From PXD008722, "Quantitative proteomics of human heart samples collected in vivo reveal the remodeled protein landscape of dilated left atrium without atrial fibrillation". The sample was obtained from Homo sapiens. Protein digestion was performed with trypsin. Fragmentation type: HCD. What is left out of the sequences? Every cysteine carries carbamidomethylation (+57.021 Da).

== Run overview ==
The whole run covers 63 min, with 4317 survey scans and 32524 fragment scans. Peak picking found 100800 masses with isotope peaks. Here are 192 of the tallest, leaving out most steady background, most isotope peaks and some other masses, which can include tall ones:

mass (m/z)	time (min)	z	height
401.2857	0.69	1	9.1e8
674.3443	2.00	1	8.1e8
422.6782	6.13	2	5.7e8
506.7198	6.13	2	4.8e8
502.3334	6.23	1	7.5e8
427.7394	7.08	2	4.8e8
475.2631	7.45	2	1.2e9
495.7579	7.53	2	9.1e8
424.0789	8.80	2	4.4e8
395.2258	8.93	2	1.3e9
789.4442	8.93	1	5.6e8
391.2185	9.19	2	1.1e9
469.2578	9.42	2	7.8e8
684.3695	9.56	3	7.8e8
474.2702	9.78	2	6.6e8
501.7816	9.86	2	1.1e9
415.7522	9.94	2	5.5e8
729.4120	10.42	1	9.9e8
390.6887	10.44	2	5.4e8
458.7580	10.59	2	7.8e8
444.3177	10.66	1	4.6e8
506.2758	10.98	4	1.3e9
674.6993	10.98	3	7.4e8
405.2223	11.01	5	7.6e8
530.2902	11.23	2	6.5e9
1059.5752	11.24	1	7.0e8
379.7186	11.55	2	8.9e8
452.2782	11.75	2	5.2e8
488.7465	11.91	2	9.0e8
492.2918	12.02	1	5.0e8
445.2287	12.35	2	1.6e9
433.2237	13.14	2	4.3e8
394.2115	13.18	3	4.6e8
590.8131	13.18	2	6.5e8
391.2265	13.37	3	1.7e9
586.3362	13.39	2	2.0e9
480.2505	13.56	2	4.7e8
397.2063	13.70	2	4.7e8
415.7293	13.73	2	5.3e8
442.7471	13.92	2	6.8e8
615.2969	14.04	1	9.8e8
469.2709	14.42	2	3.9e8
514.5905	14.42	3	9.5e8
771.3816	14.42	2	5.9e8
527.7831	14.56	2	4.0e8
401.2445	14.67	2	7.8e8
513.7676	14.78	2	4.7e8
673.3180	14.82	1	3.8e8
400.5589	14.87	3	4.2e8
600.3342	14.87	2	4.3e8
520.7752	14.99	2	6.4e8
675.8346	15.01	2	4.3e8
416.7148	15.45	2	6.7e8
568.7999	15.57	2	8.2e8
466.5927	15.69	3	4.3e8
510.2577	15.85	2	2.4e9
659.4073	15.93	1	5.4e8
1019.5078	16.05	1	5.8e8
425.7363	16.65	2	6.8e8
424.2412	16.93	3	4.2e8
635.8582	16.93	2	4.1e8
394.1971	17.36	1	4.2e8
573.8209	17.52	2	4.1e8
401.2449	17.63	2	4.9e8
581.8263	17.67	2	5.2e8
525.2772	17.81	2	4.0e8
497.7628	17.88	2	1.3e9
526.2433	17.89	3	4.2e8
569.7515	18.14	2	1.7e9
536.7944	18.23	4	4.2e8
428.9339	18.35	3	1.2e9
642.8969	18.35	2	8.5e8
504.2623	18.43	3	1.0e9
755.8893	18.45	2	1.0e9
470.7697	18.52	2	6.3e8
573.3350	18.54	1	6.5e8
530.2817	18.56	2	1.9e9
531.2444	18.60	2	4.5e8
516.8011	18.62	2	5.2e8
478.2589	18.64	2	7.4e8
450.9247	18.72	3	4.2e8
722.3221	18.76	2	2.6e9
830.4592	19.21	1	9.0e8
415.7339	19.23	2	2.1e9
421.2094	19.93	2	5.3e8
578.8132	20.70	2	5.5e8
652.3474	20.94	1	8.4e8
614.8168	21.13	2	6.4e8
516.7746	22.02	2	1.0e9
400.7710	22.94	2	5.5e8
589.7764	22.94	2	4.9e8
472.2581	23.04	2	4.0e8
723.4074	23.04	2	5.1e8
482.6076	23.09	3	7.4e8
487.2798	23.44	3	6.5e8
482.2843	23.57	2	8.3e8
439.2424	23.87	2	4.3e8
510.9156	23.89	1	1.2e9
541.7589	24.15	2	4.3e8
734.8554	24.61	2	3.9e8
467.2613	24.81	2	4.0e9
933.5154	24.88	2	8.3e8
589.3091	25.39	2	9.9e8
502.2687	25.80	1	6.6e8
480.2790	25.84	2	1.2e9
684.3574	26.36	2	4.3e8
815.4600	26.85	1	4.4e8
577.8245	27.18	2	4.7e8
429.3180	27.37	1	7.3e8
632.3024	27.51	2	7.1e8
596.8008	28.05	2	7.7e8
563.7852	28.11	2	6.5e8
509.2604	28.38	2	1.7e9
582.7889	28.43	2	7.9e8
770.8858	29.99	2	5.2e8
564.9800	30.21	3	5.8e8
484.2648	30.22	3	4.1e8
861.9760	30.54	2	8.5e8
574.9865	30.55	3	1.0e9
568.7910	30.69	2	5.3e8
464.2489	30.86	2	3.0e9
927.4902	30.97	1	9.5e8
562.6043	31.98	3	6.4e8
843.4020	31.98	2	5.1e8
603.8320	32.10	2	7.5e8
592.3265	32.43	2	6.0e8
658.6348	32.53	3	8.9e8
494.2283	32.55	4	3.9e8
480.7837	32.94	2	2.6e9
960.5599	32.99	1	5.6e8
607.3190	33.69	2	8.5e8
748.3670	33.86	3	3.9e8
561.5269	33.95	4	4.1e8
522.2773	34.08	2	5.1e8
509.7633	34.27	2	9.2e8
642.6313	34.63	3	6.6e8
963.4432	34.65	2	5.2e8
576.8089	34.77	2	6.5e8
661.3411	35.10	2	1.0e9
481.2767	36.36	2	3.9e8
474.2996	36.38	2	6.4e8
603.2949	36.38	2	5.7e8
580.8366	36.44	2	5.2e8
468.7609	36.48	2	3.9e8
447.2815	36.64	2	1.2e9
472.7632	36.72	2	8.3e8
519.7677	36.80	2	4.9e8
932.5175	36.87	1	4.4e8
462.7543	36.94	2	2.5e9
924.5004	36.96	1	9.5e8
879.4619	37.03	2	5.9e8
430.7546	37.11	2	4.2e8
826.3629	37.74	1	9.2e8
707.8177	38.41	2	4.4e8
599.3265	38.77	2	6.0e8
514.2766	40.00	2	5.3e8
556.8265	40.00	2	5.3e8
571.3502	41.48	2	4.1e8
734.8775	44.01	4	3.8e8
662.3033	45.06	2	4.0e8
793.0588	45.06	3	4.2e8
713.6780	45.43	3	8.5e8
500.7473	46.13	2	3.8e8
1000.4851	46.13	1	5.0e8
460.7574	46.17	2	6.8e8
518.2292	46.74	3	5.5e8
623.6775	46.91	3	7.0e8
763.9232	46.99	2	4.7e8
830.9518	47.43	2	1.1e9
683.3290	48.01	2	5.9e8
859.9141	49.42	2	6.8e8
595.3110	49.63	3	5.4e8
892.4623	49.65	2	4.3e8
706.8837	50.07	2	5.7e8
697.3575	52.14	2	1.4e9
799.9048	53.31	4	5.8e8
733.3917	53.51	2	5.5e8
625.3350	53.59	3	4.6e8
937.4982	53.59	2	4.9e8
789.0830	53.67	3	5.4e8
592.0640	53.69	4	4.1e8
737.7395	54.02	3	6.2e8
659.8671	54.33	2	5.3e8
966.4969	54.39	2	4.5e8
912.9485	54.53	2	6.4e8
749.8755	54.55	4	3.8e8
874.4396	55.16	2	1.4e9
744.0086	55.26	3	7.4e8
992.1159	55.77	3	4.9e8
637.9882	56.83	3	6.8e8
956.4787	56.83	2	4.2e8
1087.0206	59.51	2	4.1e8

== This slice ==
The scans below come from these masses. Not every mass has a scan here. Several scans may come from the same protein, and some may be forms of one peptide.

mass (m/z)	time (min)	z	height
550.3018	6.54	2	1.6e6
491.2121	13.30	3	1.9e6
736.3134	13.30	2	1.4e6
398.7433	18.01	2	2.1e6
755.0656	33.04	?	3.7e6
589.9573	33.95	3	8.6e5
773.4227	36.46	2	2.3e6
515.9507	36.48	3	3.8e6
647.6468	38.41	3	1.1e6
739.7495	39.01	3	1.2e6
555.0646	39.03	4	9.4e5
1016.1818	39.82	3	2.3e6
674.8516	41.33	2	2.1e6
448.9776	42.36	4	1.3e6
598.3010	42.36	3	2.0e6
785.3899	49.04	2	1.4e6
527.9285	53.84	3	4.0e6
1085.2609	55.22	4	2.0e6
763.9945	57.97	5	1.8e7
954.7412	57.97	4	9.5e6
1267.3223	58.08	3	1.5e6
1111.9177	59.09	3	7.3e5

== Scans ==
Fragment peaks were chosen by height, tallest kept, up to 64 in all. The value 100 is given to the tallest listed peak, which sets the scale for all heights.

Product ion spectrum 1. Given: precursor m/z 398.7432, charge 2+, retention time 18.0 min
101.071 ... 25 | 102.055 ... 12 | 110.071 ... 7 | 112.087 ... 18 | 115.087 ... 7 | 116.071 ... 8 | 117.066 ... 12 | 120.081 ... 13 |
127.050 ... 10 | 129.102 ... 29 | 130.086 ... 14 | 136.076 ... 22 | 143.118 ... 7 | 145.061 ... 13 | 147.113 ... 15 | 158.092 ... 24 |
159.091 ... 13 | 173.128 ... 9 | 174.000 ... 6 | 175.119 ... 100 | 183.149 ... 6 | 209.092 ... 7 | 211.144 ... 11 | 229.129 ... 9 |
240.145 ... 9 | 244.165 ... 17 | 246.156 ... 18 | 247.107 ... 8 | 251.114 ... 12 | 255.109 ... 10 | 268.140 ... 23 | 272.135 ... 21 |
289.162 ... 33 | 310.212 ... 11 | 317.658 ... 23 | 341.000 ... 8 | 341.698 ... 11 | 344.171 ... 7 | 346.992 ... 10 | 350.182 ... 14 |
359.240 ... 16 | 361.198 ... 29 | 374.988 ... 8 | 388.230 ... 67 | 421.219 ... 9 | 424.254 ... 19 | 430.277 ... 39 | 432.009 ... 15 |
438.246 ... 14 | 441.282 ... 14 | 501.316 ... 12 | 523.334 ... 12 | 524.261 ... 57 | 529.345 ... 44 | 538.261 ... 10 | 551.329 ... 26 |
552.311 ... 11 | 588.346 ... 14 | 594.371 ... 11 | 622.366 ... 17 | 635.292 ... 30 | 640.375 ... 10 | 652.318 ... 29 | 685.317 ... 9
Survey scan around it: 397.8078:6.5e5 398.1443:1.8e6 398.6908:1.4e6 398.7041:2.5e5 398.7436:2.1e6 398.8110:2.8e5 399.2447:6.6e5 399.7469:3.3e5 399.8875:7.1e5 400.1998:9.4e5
Interpreted peaks: y1 +R at 175.119, y2 +A at 246.156, y3 +I at 359.240, y4 +A at 430.277, y5 +V at 529.345, b2 +[-17.0265]-QR at 268.140, b4 +VA at 438.246, b5 +I at 551.329, b6 +A at 622.366, y1-NH3 at 158.092, y2-NH3 at 229.129, b2-NH3 at 251.114, b3-NH3 at 350.182, b4-NH3 at 421.219, a2 at 240.145, a5 at 523.334, a6 at 594.371, imm. Q at 101.071, imm. R-NH3 at 112.087
Call: [-17.0265]-QRVAIAR (near certain, 99%)

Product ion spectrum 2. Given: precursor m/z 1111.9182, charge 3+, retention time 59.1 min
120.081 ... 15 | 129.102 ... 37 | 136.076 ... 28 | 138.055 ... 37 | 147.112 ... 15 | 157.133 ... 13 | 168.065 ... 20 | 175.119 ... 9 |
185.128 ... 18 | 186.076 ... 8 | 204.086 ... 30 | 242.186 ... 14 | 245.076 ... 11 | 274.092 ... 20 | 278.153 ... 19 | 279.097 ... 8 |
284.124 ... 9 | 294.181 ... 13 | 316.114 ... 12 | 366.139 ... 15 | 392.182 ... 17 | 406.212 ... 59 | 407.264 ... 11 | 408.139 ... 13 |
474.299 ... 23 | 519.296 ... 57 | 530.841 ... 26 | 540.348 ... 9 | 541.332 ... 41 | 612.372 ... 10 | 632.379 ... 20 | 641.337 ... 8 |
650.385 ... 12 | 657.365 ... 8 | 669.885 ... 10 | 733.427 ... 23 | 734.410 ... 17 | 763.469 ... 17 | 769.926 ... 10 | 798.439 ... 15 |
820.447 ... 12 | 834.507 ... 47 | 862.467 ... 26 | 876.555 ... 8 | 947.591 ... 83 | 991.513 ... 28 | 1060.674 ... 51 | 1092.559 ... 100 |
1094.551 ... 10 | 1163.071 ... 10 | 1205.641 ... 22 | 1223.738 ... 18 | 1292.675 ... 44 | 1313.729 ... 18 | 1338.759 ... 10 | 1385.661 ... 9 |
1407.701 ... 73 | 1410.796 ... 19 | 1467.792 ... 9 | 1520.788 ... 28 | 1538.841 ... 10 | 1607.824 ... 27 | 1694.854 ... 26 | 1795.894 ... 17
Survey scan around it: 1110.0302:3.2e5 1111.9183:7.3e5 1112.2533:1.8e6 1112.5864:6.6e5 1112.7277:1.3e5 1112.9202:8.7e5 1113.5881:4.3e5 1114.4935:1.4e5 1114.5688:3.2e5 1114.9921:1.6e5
Interpreted peaks: y1 +K at 147.112, y2 +M at 278.153, y4 +GA at 406.212, y5 +L at 519.296, y6 +I at 632.379, y7 +T at 733.427, y8 +E at 862.467, y9 +E at 991.513, y10 +T at 1092.559, y11 +I at 1205.641, y12 +S at 1292.675, y13 +D at 1407.701, y14 +L at 1520.788, y15 +S at 1607.824, y16 +S at 1694.854, y17 +T at 1795.894, b2 +AI at 185.128, b5 +LKD at 541.332, b8 +PPV at 834.507, b9 +I at 947.591, b9^2 at 474.299, b10 +L at 1060.674, b10^2 at 530.841, b11 +Y at 1223.738, b11^2 at 612.372, b12 +D at 1338.759, b12^2 at 669.885, b13^2 +E at 734.410, b14 +A at 1538.841, b14^2 at 769.926, b15^2 +T at 820.447, y1-H2O at 129.102, a2 at 157.133, internal LK at 242.186, internal DE at 245.076, internal YD at 279.097, internal PPV at 294.181, internal DEA at 316.114, internal LYD at 392.182, internal PPVI at 407.264, internal YDE at 408.139, imm. Y at 136.076
Call: AILKDPPVILYDEATSSLDSITEETILGAMK (near certain, 99%)

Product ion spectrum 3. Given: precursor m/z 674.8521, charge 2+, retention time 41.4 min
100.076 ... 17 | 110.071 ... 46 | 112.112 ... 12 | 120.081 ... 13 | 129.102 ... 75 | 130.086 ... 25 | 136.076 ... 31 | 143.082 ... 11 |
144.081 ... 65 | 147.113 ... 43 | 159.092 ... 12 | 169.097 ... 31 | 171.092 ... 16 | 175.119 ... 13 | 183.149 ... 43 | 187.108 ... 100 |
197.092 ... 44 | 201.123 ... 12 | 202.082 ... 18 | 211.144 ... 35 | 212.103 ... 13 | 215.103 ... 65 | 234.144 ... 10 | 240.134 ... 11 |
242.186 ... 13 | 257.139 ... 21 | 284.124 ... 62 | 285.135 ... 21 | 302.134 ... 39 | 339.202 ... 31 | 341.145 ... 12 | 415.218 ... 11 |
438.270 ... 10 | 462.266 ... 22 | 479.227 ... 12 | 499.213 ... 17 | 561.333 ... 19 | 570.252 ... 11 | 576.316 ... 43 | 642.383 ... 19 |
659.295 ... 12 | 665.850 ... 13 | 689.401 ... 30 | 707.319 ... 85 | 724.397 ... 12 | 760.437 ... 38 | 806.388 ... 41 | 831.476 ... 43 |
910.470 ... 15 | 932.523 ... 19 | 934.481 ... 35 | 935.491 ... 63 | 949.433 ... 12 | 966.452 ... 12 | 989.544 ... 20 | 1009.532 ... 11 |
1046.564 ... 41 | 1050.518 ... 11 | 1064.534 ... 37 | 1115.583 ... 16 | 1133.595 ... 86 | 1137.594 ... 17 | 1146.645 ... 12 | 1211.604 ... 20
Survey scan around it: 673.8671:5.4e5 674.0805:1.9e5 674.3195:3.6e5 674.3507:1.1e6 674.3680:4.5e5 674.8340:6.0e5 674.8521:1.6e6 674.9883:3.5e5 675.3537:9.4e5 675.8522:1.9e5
Interpreted peaks: y1 +K at 147.113, y2 +S at 234.144, y4 +MN at 479.227, y6 +PM at 707.319, y7 +V at 806.388, y8 +K at 934.481, y10 +VI at 1146.645, b3 +N[+0.9840]SV at 302.134, b4 +I at 415.218, b6 +KV at 642.383, y1-H2O at 129.102, y1-NH3 at 130.086, b3-H2O at 284.124, precursor-H2O^2 at 665.850
Call: N[+0.9840]SVIKVPMMNSK (very likely, 85%); or something else (long shot, 15%)

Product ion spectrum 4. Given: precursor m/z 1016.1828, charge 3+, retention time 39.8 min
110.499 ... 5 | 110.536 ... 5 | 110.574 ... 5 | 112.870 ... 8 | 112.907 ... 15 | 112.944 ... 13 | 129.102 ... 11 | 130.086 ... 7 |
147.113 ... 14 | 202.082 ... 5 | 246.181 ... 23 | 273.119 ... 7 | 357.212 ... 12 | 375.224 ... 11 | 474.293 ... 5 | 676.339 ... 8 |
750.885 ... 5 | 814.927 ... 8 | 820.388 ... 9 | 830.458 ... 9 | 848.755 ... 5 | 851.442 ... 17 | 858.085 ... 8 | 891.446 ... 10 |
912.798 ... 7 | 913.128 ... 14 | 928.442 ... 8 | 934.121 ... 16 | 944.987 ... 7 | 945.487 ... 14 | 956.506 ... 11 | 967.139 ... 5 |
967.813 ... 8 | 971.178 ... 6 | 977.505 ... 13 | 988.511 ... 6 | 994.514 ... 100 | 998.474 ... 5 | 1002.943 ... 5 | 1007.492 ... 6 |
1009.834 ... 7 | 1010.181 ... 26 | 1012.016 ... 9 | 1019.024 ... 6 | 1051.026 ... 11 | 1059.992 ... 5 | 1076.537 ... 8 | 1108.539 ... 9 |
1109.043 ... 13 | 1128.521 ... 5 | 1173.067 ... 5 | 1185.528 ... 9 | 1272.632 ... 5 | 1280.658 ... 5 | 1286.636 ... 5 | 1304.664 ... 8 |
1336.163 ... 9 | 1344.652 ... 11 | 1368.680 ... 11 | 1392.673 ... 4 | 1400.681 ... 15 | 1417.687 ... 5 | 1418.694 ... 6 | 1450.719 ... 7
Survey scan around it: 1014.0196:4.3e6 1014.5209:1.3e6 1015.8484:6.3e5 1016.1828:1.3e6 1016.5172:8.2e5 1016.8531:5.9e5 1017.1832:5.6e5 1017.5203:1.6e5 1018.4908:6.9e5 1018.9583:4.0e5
Interpreted peaks: y1 +K at 147.113, y2 +V at 246.181, y3 +E at 375.224, y4 +V at 474.293, y7 +ENL at 830.458, y8 +D at 945.487, y12 at 1417.687, y14^2 +RK at 851.442, y25^3 at 977.505, b12 at 1344.652, b13^2 +R at 750.885, b14^2 +K at 814.927, b16^2 +PY at 944.987, b18^2 +PD at 1051.026, b19^2 +D at 1108.539, b20^2 +E at 1173.067, b22^2 +NL at 1286.636, b23^2 +V at 1336.163, b24^2 +E at 1400.681, y1-H2O at 129.102, y1-NH3 at 130.086, y3-H2O at 357.212, b12-CH4SO at 1280.658, precursor-CH4SO^3 at 994.514, precursor-H2O^3 at 1009.834, precursor-NH3^3 at 1010.181, b19^2 iso1 at 1109.043, y12 iso1 at 1418.694
Call: DRVALSNM[+15.9949]NVIDRKPYPDDENLVEVK picked at isotope +1 (very likely, 90%)

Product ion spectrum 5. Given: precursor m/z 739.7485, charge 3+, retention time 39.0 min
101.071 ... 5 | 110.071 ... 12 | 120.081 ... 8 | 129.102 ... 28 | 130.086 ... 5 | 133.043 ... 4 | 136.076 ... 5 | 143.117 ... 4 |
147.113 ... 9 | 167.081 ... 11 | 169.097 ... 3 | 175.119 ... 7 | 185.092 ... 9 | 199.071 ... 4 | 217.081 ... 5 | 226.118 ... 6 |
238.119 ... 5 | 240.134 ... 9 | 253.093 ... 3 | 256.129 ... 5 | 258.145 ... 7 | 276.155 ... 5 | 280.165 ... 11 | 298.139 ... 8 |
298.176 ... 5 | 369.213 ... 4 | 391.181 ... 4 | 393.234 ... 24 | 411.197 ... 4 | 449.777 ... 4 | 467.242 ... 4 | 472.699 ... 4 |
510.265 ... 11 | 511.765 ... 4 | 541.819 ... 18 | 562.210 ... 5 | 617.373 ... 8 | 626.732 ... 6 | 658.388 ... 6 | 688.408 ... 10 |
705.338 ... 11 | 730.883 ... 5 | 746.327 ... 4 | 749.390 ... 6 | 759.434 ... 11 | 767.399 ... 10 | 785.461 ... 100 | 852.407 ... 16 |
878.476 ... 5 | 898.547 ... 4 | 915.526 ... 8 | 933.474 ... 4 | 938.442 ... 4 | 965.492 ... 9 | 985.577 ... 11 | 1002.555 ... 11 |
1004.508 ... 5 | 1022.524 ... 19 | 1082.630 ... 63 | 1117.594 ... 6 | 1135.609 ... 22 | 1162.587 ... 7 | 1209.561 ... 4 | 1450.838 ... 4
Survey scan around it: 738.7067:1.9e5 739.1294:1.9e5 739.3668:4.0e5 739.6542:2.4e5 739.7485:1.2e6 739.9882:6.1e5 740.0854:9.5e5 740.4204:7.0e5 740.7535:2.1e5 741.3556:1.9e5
Interpreted peaks: y1 +R at 175.119, y6 at 617.373, y7 +A at 688.408, y8 +P at 785.461, y8^2 at 393.234, y9 +L at 898.547, y9^2 at 449.777, y10 +S at 985.577, y11 +P at 1082.630, y11^2 at 541.819, y15 at 1450.838, b2 +EK at 258.145, b7 at 767.399, b10 +PSA at 1022.524, b10^2 at 511.765, b11 +L at 1135.609, b2-H2O at 240.134, b3-H2O^2 at 169.097, b7-H2O at 749.390, b9-H2O at 933.474, b9-H2O^2 at 467.242, b10-H2O at 1004.508, b11-H2O at 1117.594, internal PS-H2O at 167.081, internal PS at 185.092, internal PQ at 226.118, internal PSA-H2O at 238.119, internal PSA at 256.129, internal LPS-H2O at 280.165, internal LPS at 298.176, internal PSAL at 369.213, internal PQAN at 411.197, internal PQANV at 510.265, imm. Q at 101.071
Call: EKPQANVPSALPSLPAGSGLKR (very likely, 90%)

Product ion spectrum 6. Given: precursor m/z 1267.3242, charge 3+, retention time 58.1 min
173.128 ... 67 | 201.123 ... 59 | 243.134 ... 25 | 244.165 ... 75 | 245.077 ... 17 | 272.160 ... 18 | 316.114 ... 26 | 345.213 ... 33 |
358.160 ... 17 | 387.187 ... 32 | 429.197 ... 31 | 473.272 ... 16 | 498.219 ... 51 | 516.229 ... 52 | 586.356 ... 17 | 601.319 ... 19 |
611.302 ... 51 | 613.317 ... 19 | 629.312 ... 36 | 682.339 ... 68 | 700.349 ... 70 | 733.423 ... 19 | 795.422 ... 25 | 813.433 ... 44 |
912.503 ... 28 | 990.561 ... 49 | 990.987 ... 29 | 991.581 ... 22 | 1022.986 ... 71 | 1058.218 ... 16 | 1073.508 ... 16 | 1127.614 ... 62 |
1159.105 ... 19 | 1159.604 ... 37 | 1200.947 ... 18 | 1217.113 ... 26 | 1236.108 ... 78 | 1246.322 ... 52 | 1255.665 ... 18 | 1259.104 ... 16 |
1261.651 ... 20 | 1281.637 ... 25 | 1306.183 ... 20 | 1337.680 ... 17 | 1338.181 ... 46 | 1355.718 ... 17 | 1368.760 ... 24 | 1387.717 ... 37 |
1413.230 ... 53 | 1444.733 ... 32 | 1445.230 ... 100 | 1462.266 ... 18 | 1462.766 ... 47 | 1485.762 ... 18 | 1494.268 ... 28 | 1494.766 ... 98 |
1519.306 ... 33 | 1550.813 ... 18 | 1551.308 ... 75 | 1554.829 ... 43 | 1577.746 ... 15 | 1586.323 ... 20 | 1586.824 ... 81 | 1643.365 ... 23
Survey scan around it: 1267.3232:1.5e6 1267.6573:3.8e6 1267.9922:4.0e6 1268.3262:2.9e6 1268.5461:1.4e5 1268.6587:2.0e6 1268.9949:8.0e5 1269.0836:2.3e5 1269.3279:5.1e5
Interpreted peaks: y2 +PK at 244.165, y3 +T at 345.213, y4 +Q at 473.272, y5 +L at 586.356, y6 +F at 733.423, y9 +GSL at 990.561, y10 +H at 1127.614, y12 +LQ at 1368.760, y23^2 at 1337.680, y25^2 +DV at 1444.733, y26^2 +V at 1494.268, y27^2 +L at 1550.813, y28^2 +A at 1586.323, b2 +SL at 201.123, b3 +A at 272.160, b4 +D at 387.187, b5 +E at 516.229, b6 +L at 629.312, b7 +A at 700.349, b8 +L at 813.433, b9 +V at 912.503, y26-CH4SO^2 at 1462.266, y26-NH3^2 at 1485.762, b5-H2O at 498.219, b6-H2O at 611.302, b7-H2O at 682.339, b8-H2O at 795.422, a2 at 173.128, a6 at 601.319, precursor-NH3^3 at 1261.651, internal EL at 243.134, internal DE at 245.077, internal ADE at 316.114, internal DEL at 358.160, internal LADE at 429.197, y23^2 iso1 at 1338.181, y25^2 iso1 at 1445.230, y26-CH4SO^2 iso1 at 1462.766, y26^2 iso1 at 1494.766
Call: SLADELALVDVLEDKLKGEM[+15.9949]MDLQHGSLFLQTPK (toss-up, 50%); or SLADELALVDVLEDKLKGEMM[+15.9949]DLQHGSLFLQTPK (toss-up, 50%)
Positional isomers that this scan does not fully resolve.

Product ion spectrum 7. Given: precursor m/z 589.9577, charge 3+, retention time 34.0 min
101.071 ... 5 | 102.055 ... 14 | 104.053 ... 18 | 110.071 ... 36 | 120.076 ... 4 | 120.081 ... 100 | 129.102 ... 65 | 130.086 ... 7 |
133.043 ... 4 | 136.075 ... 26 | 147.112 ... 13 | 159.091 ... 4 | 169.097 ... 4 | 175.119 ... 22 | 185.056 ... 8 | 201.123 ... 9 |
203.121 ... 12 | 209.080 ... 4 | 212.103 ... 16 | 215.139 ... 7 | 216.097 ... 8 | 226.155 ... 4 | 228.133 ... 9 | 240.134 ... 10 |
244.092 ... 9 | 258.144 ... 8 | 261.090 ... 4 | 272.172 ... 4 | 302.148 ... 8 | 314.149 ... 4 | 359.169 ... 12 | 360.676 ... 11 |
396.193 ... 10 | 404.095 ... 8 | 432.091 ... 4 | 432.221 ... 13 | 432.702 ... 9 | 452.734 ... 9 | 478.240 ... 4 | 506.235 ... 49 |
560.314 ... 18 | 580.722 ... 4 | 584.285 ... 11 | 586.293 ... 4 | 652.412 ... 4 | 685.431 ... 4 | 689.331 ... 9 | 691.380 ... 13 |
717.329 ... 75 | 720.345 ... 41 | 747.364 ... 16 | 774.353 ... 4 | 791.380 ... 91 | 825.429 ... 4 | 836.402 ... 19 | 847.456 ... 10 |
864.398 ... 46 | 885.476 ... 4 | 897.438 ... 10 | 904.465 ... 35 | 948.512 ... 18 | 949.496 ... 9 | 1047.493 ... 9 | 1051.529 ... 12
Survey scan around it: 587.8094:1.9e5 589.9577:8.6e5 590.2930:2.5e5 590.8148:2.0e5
Interpreted peaks: y1 +R at 175.119, y3 +QE at 432.221, y4 +K at 560.314, y5 +C at 720.345, y5^2 at 360.676, y6 +A at 791.380, y6^2 at 396.193, y7 +L at 904.465, y7^2 at 452.734, y8 +F at 1051.529, b3 +RDS at 359.169, b4 +F at 506.235, b5^2 +P at 302.148, b6 +N at 717.329, b7 +F at 864.398, b7^2 at 432.702, y6-NH3 at 774.353, a4 at 478.240, a6 at 689.331, a7 at 836.402, precursor-NH3^3 at 584.285, internal PN at 212.103, imm. Q at 101.071, imm. E at 102.055, imm. F at 120.081, imm. C(cam) at 133.043
Call: RDSFPNFLACKQER (near certain, 99%)

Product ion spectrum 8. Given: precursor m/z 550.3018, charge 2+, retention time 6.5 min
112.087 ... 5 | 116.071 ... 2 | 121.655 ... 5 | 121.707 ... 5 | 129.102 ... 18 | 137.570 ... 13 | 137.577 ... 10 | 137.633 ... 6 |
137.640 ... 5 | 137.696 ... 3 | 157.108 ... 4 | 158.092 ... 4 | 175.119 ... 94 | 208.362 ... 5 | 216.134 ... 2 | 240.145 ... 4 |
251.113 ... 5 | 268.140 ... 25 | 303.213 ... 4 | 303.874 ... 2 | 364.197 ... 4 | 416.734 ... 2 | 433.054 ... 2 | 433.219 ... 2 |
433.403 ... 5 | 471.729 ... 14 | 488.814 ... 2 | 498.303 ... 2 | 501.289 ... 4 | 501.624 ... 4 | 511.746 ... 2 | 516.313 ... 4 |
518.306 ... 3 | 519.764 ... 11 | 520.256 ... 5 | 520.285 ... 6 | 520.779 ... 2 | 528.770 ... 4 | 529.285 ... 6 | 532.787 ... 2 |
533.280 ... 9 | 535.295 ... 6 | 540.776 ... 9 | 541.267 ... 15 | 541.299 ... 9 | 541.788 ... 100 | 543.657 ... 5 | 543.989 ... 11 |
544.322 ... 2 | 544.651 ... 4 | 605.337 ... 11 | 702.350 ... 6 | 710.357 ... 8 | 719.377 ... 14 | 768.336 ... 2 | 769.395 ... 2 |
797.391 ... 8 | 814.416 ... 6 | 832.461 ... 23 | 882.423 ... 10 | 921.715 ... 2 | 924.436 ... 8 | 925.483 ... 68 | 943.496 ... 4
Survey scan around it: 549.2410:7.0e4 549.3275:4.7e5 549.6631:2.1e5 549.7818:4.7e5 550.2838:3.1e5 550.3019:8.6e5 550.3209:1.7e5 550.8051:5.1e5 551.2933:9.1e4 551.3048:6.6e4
Interpreted peaks: y1 +R at 175.119, y2 +K at 303.213, y4 +QS at 518.306, y5 +S at 605.337, y6 +N at 719.377, y7 +L at 832.461, y7^2 at 416.734, b2 +[-17.0265]-QR at 268.140, b6 at 710.357, b7 +S at 797.391, b8 +K at 925.483, y1-H2O at 157.108, y1-NH3 at 158.092, y6-NH3 at 702.350, b2-NH3 at 251.113, b3-NH3 at 364.197, a2 at 240.145, a7 at 769.395, precursor-H2O^2 at 541.299, precursor-NH3^2 at 541.788, internal SK at 216.134, imm. R-NH3 at 112.087
Call: [-17.0265]-QRLNSQSKR (near certain, 99%)

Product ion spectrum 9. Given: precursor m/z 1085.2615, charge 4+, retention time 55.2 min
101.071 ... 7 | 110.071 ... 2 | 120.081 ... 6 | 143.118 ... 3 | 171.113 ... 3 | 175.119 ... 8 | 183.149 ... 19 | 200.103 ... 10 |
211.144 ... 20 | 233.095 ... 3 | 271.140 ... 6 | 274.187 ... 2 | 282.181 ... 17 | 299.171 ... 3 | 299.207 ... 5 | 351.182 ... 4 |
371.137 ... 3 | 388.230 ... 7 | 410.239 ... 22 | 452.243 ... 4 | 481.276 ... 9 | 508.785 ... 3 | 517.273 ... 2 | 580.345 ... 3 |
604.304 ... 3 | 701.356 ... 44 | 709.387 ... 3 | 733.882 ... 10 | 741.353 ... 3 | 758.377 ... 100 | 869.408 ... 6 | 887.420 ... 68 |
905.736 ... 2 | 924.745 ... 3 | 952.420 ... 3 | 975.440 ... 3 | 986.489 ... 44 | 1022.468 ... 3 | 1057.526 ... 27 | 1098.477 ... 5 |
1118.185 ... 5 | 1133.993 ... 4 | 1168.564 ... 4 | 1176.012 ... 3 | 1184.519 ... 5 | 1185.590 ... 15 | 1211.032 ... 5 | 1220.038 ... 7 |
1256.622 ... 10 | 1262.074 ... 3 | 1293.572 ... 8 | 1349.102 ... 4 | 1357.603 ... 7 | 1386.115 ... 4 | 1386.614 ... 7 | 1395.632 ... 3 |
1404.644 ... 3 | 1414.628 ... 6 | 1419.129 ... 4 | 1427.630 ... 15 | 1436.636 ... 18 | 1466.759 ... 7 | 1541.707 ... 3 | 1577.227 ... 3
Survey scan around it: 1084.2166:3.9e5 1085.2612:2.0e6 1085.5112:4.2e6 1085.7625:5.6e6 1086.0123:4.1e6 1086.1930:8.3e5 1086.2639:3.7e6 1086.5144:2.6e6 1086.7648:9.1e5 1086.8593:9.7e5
Interpreted peaks: y1 +R at 175.119, y2 +V at 274.187, y3 +N at 388.230, y4 +E at 517.273, y5 +S at 604.304, y6 +P at 701.356, y6^2 at 351.182, y7 +G at 758.377, y8 +E at 887.420, y9 +V at 986.489, y10 +A at 1057.526, y11 +Q at 1185.590, y12 +A at 1256.622, y14 +PL at 1466.759, y14^2 at 733.882, b18^2 at 1098.477, b19^2 +A at 1133.993, b20^2 +T at 1184.519, b21^2 +A at 1220.038, b22^2 +F at 1293.572, b23^2 +Q at 1357.603, b24^2 +G at 1386.115, b25^2 +T at 1436.636, b27^2 +PL at 1541.707, b28^2 +A at 1577.227, b30^3 +QA at 1118.185, y7-NH3 at 741.353, y8-H2O at 869.408, y11-NH3 at 1168.564, b3-H2O at 371.137, b20-NH3^2 at 1176.012, b21-H2O^2 at 1211.032, b25-H2O^2 at 1427.630, a2 at 233.095, internal AV-CO at 143.118, internal AV at 171.113, internal PL-CO at 183.149, internal AQ at 200.103, internal PL at 211.144, internal AQA at 271.140, internal PLA at 282.181, internal QAV at 299.171, internal PLAQ at 410.239, internal PLAQA at 481.276, internal PLAQAV at 580.345, imm. Q at 101.071, imm. H at 110.071, imm. F at 120.081, b24^2 iso1 at 1386.614
Call: EMQENDASM[+15.9949]RDVVFNYLHATAFQGTPLAQAVEGPSENVR (very likely, 85%); or EM[+15.9949]QENDASMRDVVFNYLHATAFQGTPLAQAVEGPSENVR (long shot, 10%)
Positional isomers that this scan does not fully resolve.

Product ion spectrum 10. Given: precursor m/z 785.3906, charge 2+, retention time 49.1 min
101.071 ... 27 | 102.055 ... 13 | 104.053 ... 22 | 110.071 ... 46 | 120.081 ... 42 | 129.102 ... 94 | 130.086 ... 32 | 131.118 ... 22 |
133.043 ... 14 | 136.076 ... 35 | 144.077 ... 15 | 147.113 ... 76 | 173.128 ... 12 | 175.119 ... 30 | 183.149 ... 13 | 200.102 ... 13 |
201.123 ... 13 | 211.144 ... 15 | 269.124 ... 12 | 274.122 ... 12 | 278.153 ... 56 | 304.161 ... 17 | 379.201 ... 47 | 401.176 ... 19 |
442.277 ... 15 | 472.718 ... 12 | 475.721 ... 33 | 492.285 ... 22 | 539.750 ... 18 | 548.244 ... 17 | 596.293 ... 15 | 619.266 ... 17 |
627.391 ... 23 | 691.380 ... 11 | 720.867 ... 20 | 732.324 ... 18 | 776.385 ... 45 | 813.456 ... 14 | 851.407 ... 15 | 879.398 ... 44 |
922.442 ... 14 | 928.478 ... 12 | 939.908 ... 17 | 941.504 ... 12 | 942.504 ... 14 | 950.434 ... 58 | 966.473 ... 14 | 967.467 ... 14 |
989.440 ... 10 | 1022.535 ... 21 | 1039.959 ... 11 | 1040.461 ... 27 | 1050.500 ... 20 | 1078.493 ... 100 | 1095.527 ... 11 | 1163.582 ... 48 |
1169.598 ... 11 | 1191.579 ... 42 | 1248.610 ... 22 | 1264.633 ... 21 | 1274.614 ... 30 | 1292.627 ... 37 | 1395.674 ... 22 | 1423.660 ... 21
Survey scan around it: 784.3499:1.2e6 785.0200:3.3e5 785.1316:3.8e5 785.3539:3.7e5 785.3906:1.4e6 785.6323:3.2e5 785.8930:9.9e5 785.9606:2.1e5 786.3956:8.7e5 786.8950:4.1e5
Interpreted peaks: y1 +K at 147.113, y2 +M at 278.153, y3 +T at 379.201, y4 +L at 492.285, y6 +AQ at 691.380, y9 +PSF at 1022.535, y10 +F at 1169.598, y12^2 +RD at 720.867, b3 +ERD at 401.176, b4 +F at 548.244, b6 +PS at 732.324, b7 +F at 879.398, b8 +A at 950.434, b8^2 at 475.721, b9 +Q at 1078.493, b9^2 at 539.750, b10 +L at 1191.579, b10^2 at 596.293, b11 +T at 1292.627, b12 +M at 1423.660, y1-H2O at 129.102, y1-NH3 at 130.086, b2-NH3 at 269.124, b11-H2O at 1274.614, a1 at 102.055, a7 at 851.407, a8 at 922.442, a9 at 1050.500, a10 at 1163.582, a11 at 1264.633, a12 at 1395.674, precursor-H2O^2 at 776.385, internal AQ at 200.102, imm. Q at 101.071, imm. M at 104.053, imm. F at 120.081
Call: ERDFPSFAQLTMK (near certain, 99%)

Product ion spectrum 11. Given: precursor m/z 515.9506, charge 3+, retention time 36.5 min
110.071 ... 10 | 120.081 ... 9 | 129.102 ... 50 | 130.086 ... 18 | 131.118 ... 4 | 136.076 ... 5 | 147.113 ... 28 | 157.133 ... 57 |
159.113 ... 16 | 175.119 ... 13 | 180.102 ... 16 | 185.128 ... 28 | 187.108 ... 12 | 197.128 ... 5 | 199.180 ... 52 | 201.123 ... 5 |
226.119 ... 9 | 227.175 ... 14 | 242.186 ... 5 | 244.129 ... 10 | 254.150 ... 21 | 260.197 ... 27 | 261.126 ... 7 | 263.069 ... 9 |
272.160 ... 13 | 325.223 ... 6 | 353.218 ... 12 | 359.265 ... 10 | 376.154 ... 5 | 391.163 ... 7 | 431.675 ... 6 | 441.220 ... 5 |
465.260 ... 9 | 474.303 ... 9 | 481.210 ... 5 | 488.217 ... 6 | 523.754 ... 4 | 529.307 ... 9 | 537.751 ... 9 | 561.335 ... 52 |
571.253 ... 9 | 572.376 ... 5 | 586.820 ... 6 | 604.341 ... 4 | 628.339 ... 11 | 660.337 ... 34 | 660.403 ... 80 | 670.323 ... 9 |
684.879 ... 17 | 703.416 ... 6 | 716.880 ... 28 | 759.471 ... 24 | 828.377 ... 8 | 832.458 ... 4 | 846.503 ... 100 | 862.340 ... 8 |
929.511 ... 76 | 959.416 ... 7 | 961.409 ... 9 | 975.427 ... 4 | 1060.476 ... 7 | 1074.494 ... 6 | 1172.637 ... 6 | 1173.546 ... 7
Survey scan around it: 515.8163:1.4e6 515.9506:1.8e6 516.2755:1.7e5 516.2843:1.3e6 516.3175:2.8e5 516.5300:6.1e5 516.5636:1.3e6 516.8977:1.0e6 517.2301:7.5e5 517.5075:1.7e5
Interpreted peaks: y1 +K at 147.113, y2 +L at 260.197, y3 +V at 359.265, y5 +NV at 572.376, y6 +M at 703.416, y7 +E at 832.458, y8 +P at 929.511, y8^2 at 465.260, y9^2 +K at 529.307, y10 +D at 1172.637, y10^2 at 586.820, y11^2 +M[+15.9949] at 660.337, y12^2 +L at 716.880, b2 +IL at 227.175, y1-H2O at 129.102, y1-NH3 at 130.086, y2-H2O at 242.186, y11-CH4SO^2 at 628.339, y12-CH4SO^2 at 684.879, a2 at 199.180, internal LM[+15.9949]D at 376.154, internal M[+15.9949]DK at 391.163, internal M[+15.9949]DKP at 488.217, internal PEMNV at 571.253, internal PEMNVV at 670.323
Call: ILM[+15.9949]DKPEMNVVLK (near certain, 99%)

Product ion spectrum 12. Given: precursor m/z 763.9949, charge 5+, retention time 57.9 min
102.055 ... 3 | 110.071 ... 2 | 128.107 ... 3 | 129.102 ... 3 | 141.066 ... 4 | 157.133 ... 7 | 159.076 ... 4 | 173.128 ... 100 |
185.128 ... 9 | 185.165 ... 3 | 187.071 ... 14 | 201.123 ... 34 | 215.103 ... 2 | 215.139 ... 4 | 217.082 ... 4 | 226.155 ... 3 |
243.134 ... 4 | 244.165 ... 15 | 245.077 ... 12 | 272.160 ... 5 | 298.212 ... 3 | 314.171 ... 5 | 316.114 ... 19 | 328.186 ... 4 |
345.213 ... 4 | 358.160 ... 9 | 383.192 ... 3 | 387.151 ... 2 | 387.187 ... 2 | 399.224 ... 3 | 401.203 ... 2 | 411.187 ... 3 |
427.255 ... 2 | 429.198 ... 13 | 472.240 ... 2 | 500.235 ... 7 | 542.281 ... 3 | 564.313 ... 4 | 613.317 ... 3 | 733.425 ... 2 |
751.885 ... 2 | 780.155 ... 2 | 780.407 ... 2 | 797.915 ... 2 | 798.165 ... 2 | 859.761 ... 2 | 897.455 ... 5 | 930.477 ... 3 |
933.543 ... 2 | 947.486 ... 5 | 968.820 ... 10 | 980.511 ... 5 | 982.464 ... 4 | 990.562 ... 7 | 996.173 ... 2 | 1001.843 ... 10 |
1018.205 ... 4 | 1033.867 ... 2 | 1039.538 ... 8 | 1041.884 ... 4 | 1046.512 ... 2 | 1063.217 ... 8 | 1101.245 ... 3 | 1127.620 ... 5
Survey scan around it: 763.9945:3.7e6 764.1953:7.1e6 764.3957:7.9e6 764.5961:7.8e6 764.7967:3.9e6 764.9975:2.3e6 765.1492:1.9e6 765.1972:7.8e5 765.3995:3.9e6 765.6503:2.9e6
Interpreted peaks: y2 +PK at 244.165, y3 +T at 345.213, y6 +FLQ at 733.425, y8 +SL at 933.543, y9 +G at 990.562, y10 +H at 1127.620, y10^2 at 564.313, y17^2 at 982.464, y18^2 +K at 1046.512, y22^3 at 859.761, y23^3 +L at 897.455, y24^3 +V at 930.477, y25^3 +D at 968.820, y26^3 +V at 1001.843, y27^3 +L at 1039.538, y28^3 +A at 1063.217, b2 +SL at 201.123, b3 +A at 272.160, b4 +D at 387.187, y1-H2O at 129.102, y2-H2O at 226.155, y3-NH3 at 328.186, b15-NH3^2 at 797.915, a2 at 173.128, internal LA-CO at 157.133, internal AD-CO at 159.076, internal LA at 185.128, internal AD at 187.071, internal VD at 215.103, internal EL-CO at 215.139, internal DE-CO at 217.082, internal EL at 243.134, internal DE at 245.077, internal LAL at 298.212, internal ELA at 314.171, internal ADE at 316.114, internal DEL at 358.160, internal ALVD at 399.224, internal ELAL at 427.255, internal LADE at 429.198, imm. E at 102.055, imm. H at 110.071
Call: SLADELALVDVLEDKLKGEM[+15.9949]M[+15.9949]DLQHGSLFLQTPK (near certain, 99%)

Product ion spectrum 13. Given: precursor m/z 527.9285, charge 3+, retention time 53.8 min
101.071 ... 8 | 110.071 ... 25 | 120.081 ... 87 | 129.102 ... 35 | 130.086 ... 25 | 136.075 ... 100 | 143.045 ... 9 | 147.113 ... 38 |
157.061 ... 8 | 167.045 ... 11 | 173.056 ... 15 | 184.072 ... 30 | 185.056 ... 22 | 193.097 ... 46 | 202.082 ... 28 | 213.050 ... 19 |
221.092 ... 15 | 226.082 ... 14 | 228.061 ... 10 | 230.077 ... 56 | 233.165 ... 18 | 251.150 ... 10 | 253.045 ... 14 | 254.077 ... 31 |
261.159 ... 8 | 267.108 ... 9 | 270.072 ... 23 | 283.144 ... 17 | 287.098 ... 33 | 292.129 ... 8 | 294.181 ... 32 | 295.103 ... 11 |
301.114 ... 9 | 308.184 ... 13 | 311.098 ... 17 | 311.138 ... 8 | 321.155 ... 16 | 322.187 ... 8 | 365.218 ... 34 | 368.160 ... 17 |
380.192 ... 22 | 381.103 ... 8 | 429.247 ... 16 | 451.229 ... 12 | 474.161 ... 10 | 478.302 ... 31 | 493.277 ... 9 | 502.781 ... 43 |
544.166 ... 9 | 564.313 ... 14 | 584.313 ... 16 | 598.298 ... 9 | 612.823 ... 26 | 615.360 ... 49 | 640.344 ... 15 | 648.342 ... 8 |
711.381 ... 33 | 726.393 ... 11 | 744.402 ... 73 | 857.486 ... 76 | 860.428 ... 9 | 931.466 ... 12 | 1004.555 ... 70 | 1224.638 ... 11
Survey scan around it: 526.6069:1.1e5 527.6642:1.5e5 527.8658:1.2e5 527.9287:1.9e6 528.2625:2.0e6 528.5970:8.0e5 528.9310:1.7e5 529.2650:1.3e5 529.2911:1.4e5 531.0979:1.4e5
Interpreted peaks: y1 +K at 147.113, y2 +F at 294.181, y3 +A at 365.218, y4 +L at 478.302, y5 +H at 615.360, y5^2 at 308.184, y6 +E at 744.402, y7 +L at 857.486, y7^2 at 429.247, y8 +F at 1004.555, y8^2 at 502.781, y9^2 +Y at 584.313, y10 +G at 1224.638, y10^2 at 612.823, y11^2 +A at 648.342, b2 +NN[+0.9840] at 230.077, b3 +G at 287.098, y1-H2O at 129.102, y1-NH3 at 130.086, y6-H2O at 726.393, b2-NH3 at 213.050, b3-NH3 at 270.072, a2 at 202.082, internal N[+0.9840]G at 173.056, internal GY-CO at 193.097, internal GY at 221.092, internal FL-CO at 233.165, internal HL at 251.150, internal FL at 261.159, internal EH at 267.108, internal YF-CO at 283.144, internal AGY at 292.129, internal N[+0.9840]GAG at 301.114, internal YF at 311.138, internal HLA at 322.187, internal GYF at 368.160, internal LEH at 380.192, internal EHLA at 451.229, internal LEHL at 493.277, imm. H at 110.071, imm. F at 120.081, imm. Y at 136.075
Call: NN[+0.9840]GAGYFLEHLAFK (likely, 65%); or N[+0.9840]NGAGYFLEHLAFK (long shot, 35%)
Positional isomers that this scan does not fully resolve.

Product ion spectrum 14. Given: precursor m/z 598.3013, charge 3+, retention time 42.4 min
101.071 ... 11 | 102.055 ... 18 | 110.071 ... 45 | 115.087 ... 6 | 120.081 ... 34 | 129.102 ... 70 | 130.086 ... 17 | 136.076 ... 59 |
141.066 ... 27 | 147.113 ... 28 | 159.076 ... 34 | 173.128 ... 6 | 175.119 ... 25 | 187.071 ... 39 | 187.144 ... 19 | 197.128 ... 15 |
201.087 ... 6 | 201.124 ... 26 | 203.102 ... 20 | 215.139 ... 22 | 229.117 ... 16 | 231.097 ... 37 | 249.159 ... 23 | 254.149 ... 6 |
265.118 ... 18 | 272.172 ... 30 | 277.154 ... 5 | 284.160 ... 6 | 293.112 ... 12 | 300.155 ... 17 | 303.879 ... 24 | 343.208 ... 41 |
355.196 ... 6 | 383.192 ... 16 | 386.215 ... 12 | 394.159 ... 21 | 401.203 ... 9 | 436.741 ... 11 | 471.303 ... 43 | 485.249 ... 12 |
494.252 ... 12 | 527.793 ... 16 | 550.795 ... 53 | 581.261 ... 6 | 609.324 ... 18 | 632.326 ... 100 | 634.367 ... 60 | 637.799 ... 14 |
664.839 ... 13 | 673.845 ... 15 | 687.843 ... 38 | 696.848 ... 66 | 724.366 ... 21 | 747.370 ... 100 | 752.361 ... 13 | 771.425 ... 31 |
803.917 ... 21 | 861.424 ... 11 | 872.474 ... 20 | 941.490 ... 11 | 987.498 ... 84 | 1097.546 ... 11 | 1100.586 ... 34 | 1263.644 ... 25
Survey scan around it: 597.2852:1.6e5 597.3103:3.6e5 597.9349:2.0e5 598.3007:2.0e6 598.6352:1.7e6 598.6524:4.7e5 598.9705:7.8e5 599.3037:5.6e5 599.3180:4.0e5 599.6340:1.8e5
Interpreted peaks: y1 +R at 175.119, y2 +P at 272.172, y3 +A at 343.208, y4 +K at 471.303, y5 +Y at 634.367, y6 +H at 771.425, y6^2 at 386.215, y7 +T at 872.474, y7^2 at 436.741, y8 +S[+27.9949] at 987.498, y8^2 at 494.252, y9 +L at 1100.586, y9^2 at 550.795, y10 +Y at 1263.644, y10^2 at 632.326, y11^2 +E at 696.848, y12^2 +T at 747.370, y13^2 +L at 803.917, y14^2 +D at 861.424, b2 +AD at 187.071, b3 +L at 300.155, b4 +T at 401.203, y8-H2O^2 at 485.249, y11-H2O^2 at 687.843, b4-H2O at 383.192, b13-H2O^2 at 752.361, a2 at 159.076, internal LT-CO at 187.144, internal LT-H2O at 197.128, internal DL-CO at 201.124, internal TE-CO at 203.102, internal LT at 215.139, internal DL at 229.117, internal TE at 231.097, internal YL-CO at 249.159, internal EY-CO at 265.118, internal YL at 277.154, internal EY at 293.112, internal TEY at 394.159, imm. E at 102.055, imm. H at 110.071, imm. Y at 136.076
Call: ADLTEYLS[+27.9949]THYKAPR (very likely, 90%)

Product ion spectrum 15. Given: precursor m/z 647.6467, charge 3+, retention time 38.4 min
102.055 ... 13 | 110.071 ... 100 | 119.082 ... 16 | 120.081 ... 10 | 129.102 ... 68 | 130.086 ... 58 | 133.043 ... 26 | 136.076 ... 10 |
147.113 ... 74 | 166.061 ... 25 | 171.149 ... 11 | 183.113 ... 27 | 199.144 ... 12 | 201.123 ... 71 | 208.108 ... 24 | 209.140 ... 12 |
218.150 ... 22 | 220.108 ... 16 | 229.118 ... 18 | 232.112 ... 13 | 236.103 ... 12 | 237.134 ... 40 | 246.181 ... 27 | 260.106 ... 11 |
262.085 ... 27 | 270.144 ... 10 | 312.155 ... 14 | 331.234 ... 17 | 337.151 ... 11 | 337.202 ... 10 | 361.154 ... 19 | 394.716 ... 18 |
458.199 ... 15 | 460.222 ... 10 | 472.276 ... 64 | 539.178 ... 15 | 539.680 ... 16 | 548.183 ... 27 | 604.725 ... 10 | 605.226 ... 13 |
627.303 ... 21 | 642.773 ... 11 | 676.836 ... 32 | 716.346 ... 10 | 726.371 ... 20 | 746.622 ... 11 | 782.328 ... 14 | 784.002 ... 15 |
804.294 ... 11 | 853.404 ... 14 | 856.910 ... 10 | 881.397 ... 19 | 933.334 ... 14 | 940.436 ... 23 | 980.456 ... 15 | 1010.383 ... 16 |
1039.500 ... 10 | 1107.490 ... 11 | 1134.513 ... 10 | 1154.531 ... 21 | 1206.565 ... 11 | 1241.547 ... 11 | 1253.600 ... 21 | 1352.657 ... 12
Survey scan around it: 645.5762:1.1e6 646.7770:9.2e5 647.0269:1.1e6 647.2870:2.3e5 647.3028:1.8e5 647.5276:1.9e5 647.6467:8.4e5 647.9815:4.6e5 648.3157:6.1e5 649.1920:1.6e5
Interpreted peaks: none made
Call: none found

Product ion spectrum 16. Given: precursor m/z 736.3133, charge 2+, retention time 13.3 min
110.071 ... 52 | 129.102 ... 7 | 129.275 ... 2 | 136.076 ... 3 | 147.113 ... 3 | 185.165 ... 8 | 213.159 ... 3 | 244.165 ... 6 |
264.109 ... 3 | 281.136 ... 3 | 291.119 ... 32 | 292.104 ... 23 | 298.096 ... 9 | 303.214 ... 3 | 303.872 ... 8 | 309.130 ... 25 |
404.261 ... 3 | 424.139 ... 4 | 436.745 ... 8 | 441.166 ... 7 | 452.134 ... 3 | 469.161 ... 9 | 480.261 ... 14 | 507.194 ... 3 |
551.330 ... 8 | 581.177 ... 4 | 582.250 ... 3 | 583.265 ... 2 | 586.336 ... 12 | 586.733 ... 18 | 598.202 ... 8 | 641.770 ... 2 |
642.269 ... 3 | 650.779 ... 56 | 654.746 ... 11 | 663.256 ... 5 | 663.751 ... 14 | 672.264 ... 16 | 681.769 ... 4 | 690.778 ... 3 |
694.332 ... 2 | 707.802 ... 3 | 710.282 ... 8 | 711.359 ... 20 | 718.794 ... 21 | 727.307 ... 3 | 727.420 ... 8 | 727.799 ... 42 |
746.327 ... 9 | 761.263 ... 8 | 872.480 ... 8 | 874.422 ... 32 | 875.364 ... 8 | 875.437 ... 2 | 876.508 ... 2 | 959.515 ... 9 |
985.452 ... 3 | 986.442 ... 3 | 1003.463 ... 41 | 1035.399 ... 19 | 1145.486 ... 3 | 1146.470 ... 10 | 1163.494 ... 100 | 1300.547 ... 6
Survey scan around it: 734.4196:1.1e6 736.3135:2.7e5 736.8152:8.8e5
Interpreted peaks: y1 +K at 147.113, y2 +R at 303.214, y3 +T at 404.261, y4 +F at 551.330, y5 +C at 711.359, y6 +Y at 874.422, y7 +E at 1003.463, y8 +C at 1163.494, y8^2 at 582.250, y9 +H at 1300.547, y9^2 at 650.779, y10^2 +N at 707.802, b3 +GNH at 309.130, b4 +C at 469.161, b5 +E at 598.202, b6 +Y at 761.263, b10^2 at 663.256, y1-H2O at 129.102, y5-NH3 at 694.332, y7-H2O at 985.452, y7-NH3 at 986.442, y8-H2O at 1145.486, y8-NH3 at 1146.470, y9-H2O^2 at 641.770, y9-NH3^2 at 642.269, b3-H2O at 291.119, b3-NH3 at 292.104, b4-NH3 at 452.134, b5-NH3 at 581.177, b10-NH3^2 at 654.746, a3 at 281.136, a4 at 441.166, precursor-H2O^2 at 727.307, precursor-NH3^2 at 727.799, internal HC at 298.096, imm. H at 110.071, imm. Y at 136.076
Call: GNHCEYCFTRK (near certain, 99%)

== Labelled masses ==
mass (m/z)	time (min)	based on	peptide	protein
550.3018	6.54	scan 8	[-17.0265]-QRLNSQSKR	DCTN1
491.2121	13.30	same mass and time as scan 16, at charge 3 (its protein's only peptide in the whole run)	GNHCEYCFTRK	SMYD2 (rests on one peptide)
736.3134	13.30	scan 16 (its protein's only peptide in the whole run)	GNHCEYCFTRK	SMYD2 (rests on one peptide)
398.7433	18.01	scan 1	[-17.0265]-QRVAIAR	ABCB7 (or a close relative)
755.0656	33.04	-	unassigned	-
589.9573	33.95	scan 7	RDSFPNFLACKQER	NDUFB7
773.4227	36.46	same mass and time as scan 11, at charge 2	ILM[+15.9949]DKPEMNVVLK	NPEPPS
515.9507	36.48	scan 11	ILM[+15.9949]DKPEMNVVLK	NPEPPS
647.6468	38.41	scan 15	unassigned	-
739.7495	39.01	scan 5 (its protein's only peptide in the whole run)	EKPQANVPSALPSLPAGSGLKR	CFDP1 (rests on one peptide)
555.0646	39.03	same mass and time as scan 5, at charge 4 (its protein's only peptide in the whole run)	EKPQANVPSALPSLPAGSGLKR	CFDP1 (rests on one peptide)
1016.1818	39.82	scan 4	DRVALSNM[+15.9949]NVIDRKPYPDDENLVEVK picked at isotope +1	NPEPPS (or a close relative)
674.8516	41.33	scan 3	N[+0.9840]SVIKVPMMNSK	SERPING1
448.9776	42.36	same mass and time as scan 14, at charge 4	ADLTEYLS[+27.9949]THYKAPR	UQCRC1
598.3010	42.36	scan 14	ADLTEYLS[+27.9949]THYKAPR	UQCRC1
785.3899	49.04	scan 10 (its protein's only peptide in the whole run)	ERDFPSFAQLTMK	MVD (rests on one peptide)
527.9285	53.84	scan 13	NN[+0.9840]GAGYFLEHLAFK (site uncertain)	UQCRC1
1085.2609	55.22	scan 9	EMQENDASM[+15.9949]RDVVFNYLHATAFQGTPLAQAVEGPSENVR (site uncertain)	UQCRC1
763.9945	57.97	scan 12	SLADELALVDVLEDKLKGEM[+15.9949]M[+15.9949]DLQHGSLFLQTPK	LDHB
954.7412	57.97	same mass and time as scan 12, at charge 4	SLADELALVDVLEDKLKGEM[+15.9949]M[+15.9949]DLQHGSLFLQTPK	LDHB
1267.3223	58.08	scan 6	SLADELALVDVLEDKLKGEM[+15.9949]MDLQHGSLFLQTPK (site uncertain)	LDHB
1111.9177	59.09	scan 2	AILKDPPVILYDEATSSLDSITEETILGAMK	ABCB7

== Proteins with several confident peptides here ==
- Scans 1 and 2: 2 peptides of Iron-sulfur clusters transporter ABCB7, mitochondrial (ABCB7, O75027). These scans cover residues 615-652 of its 752 residues. 1 of the peptides could also come from a close relative.
- Scans 4 and 11: 2 peptides of Puromycin-sensitive aminopeptidase (NPEPPS, P55786). These scans cover residues 209-234 and 559-571 of its 919 residues. 1 of the peptides could also come from a close relative.
- Scans 9, 13 and 14: 3 peptides of Cytochrome b-c1 complex subunit 1, mitochondrial (UQCRC1, P31930). These scans cover residues 86-99, 171-209 and 214-228 of its 480 residues.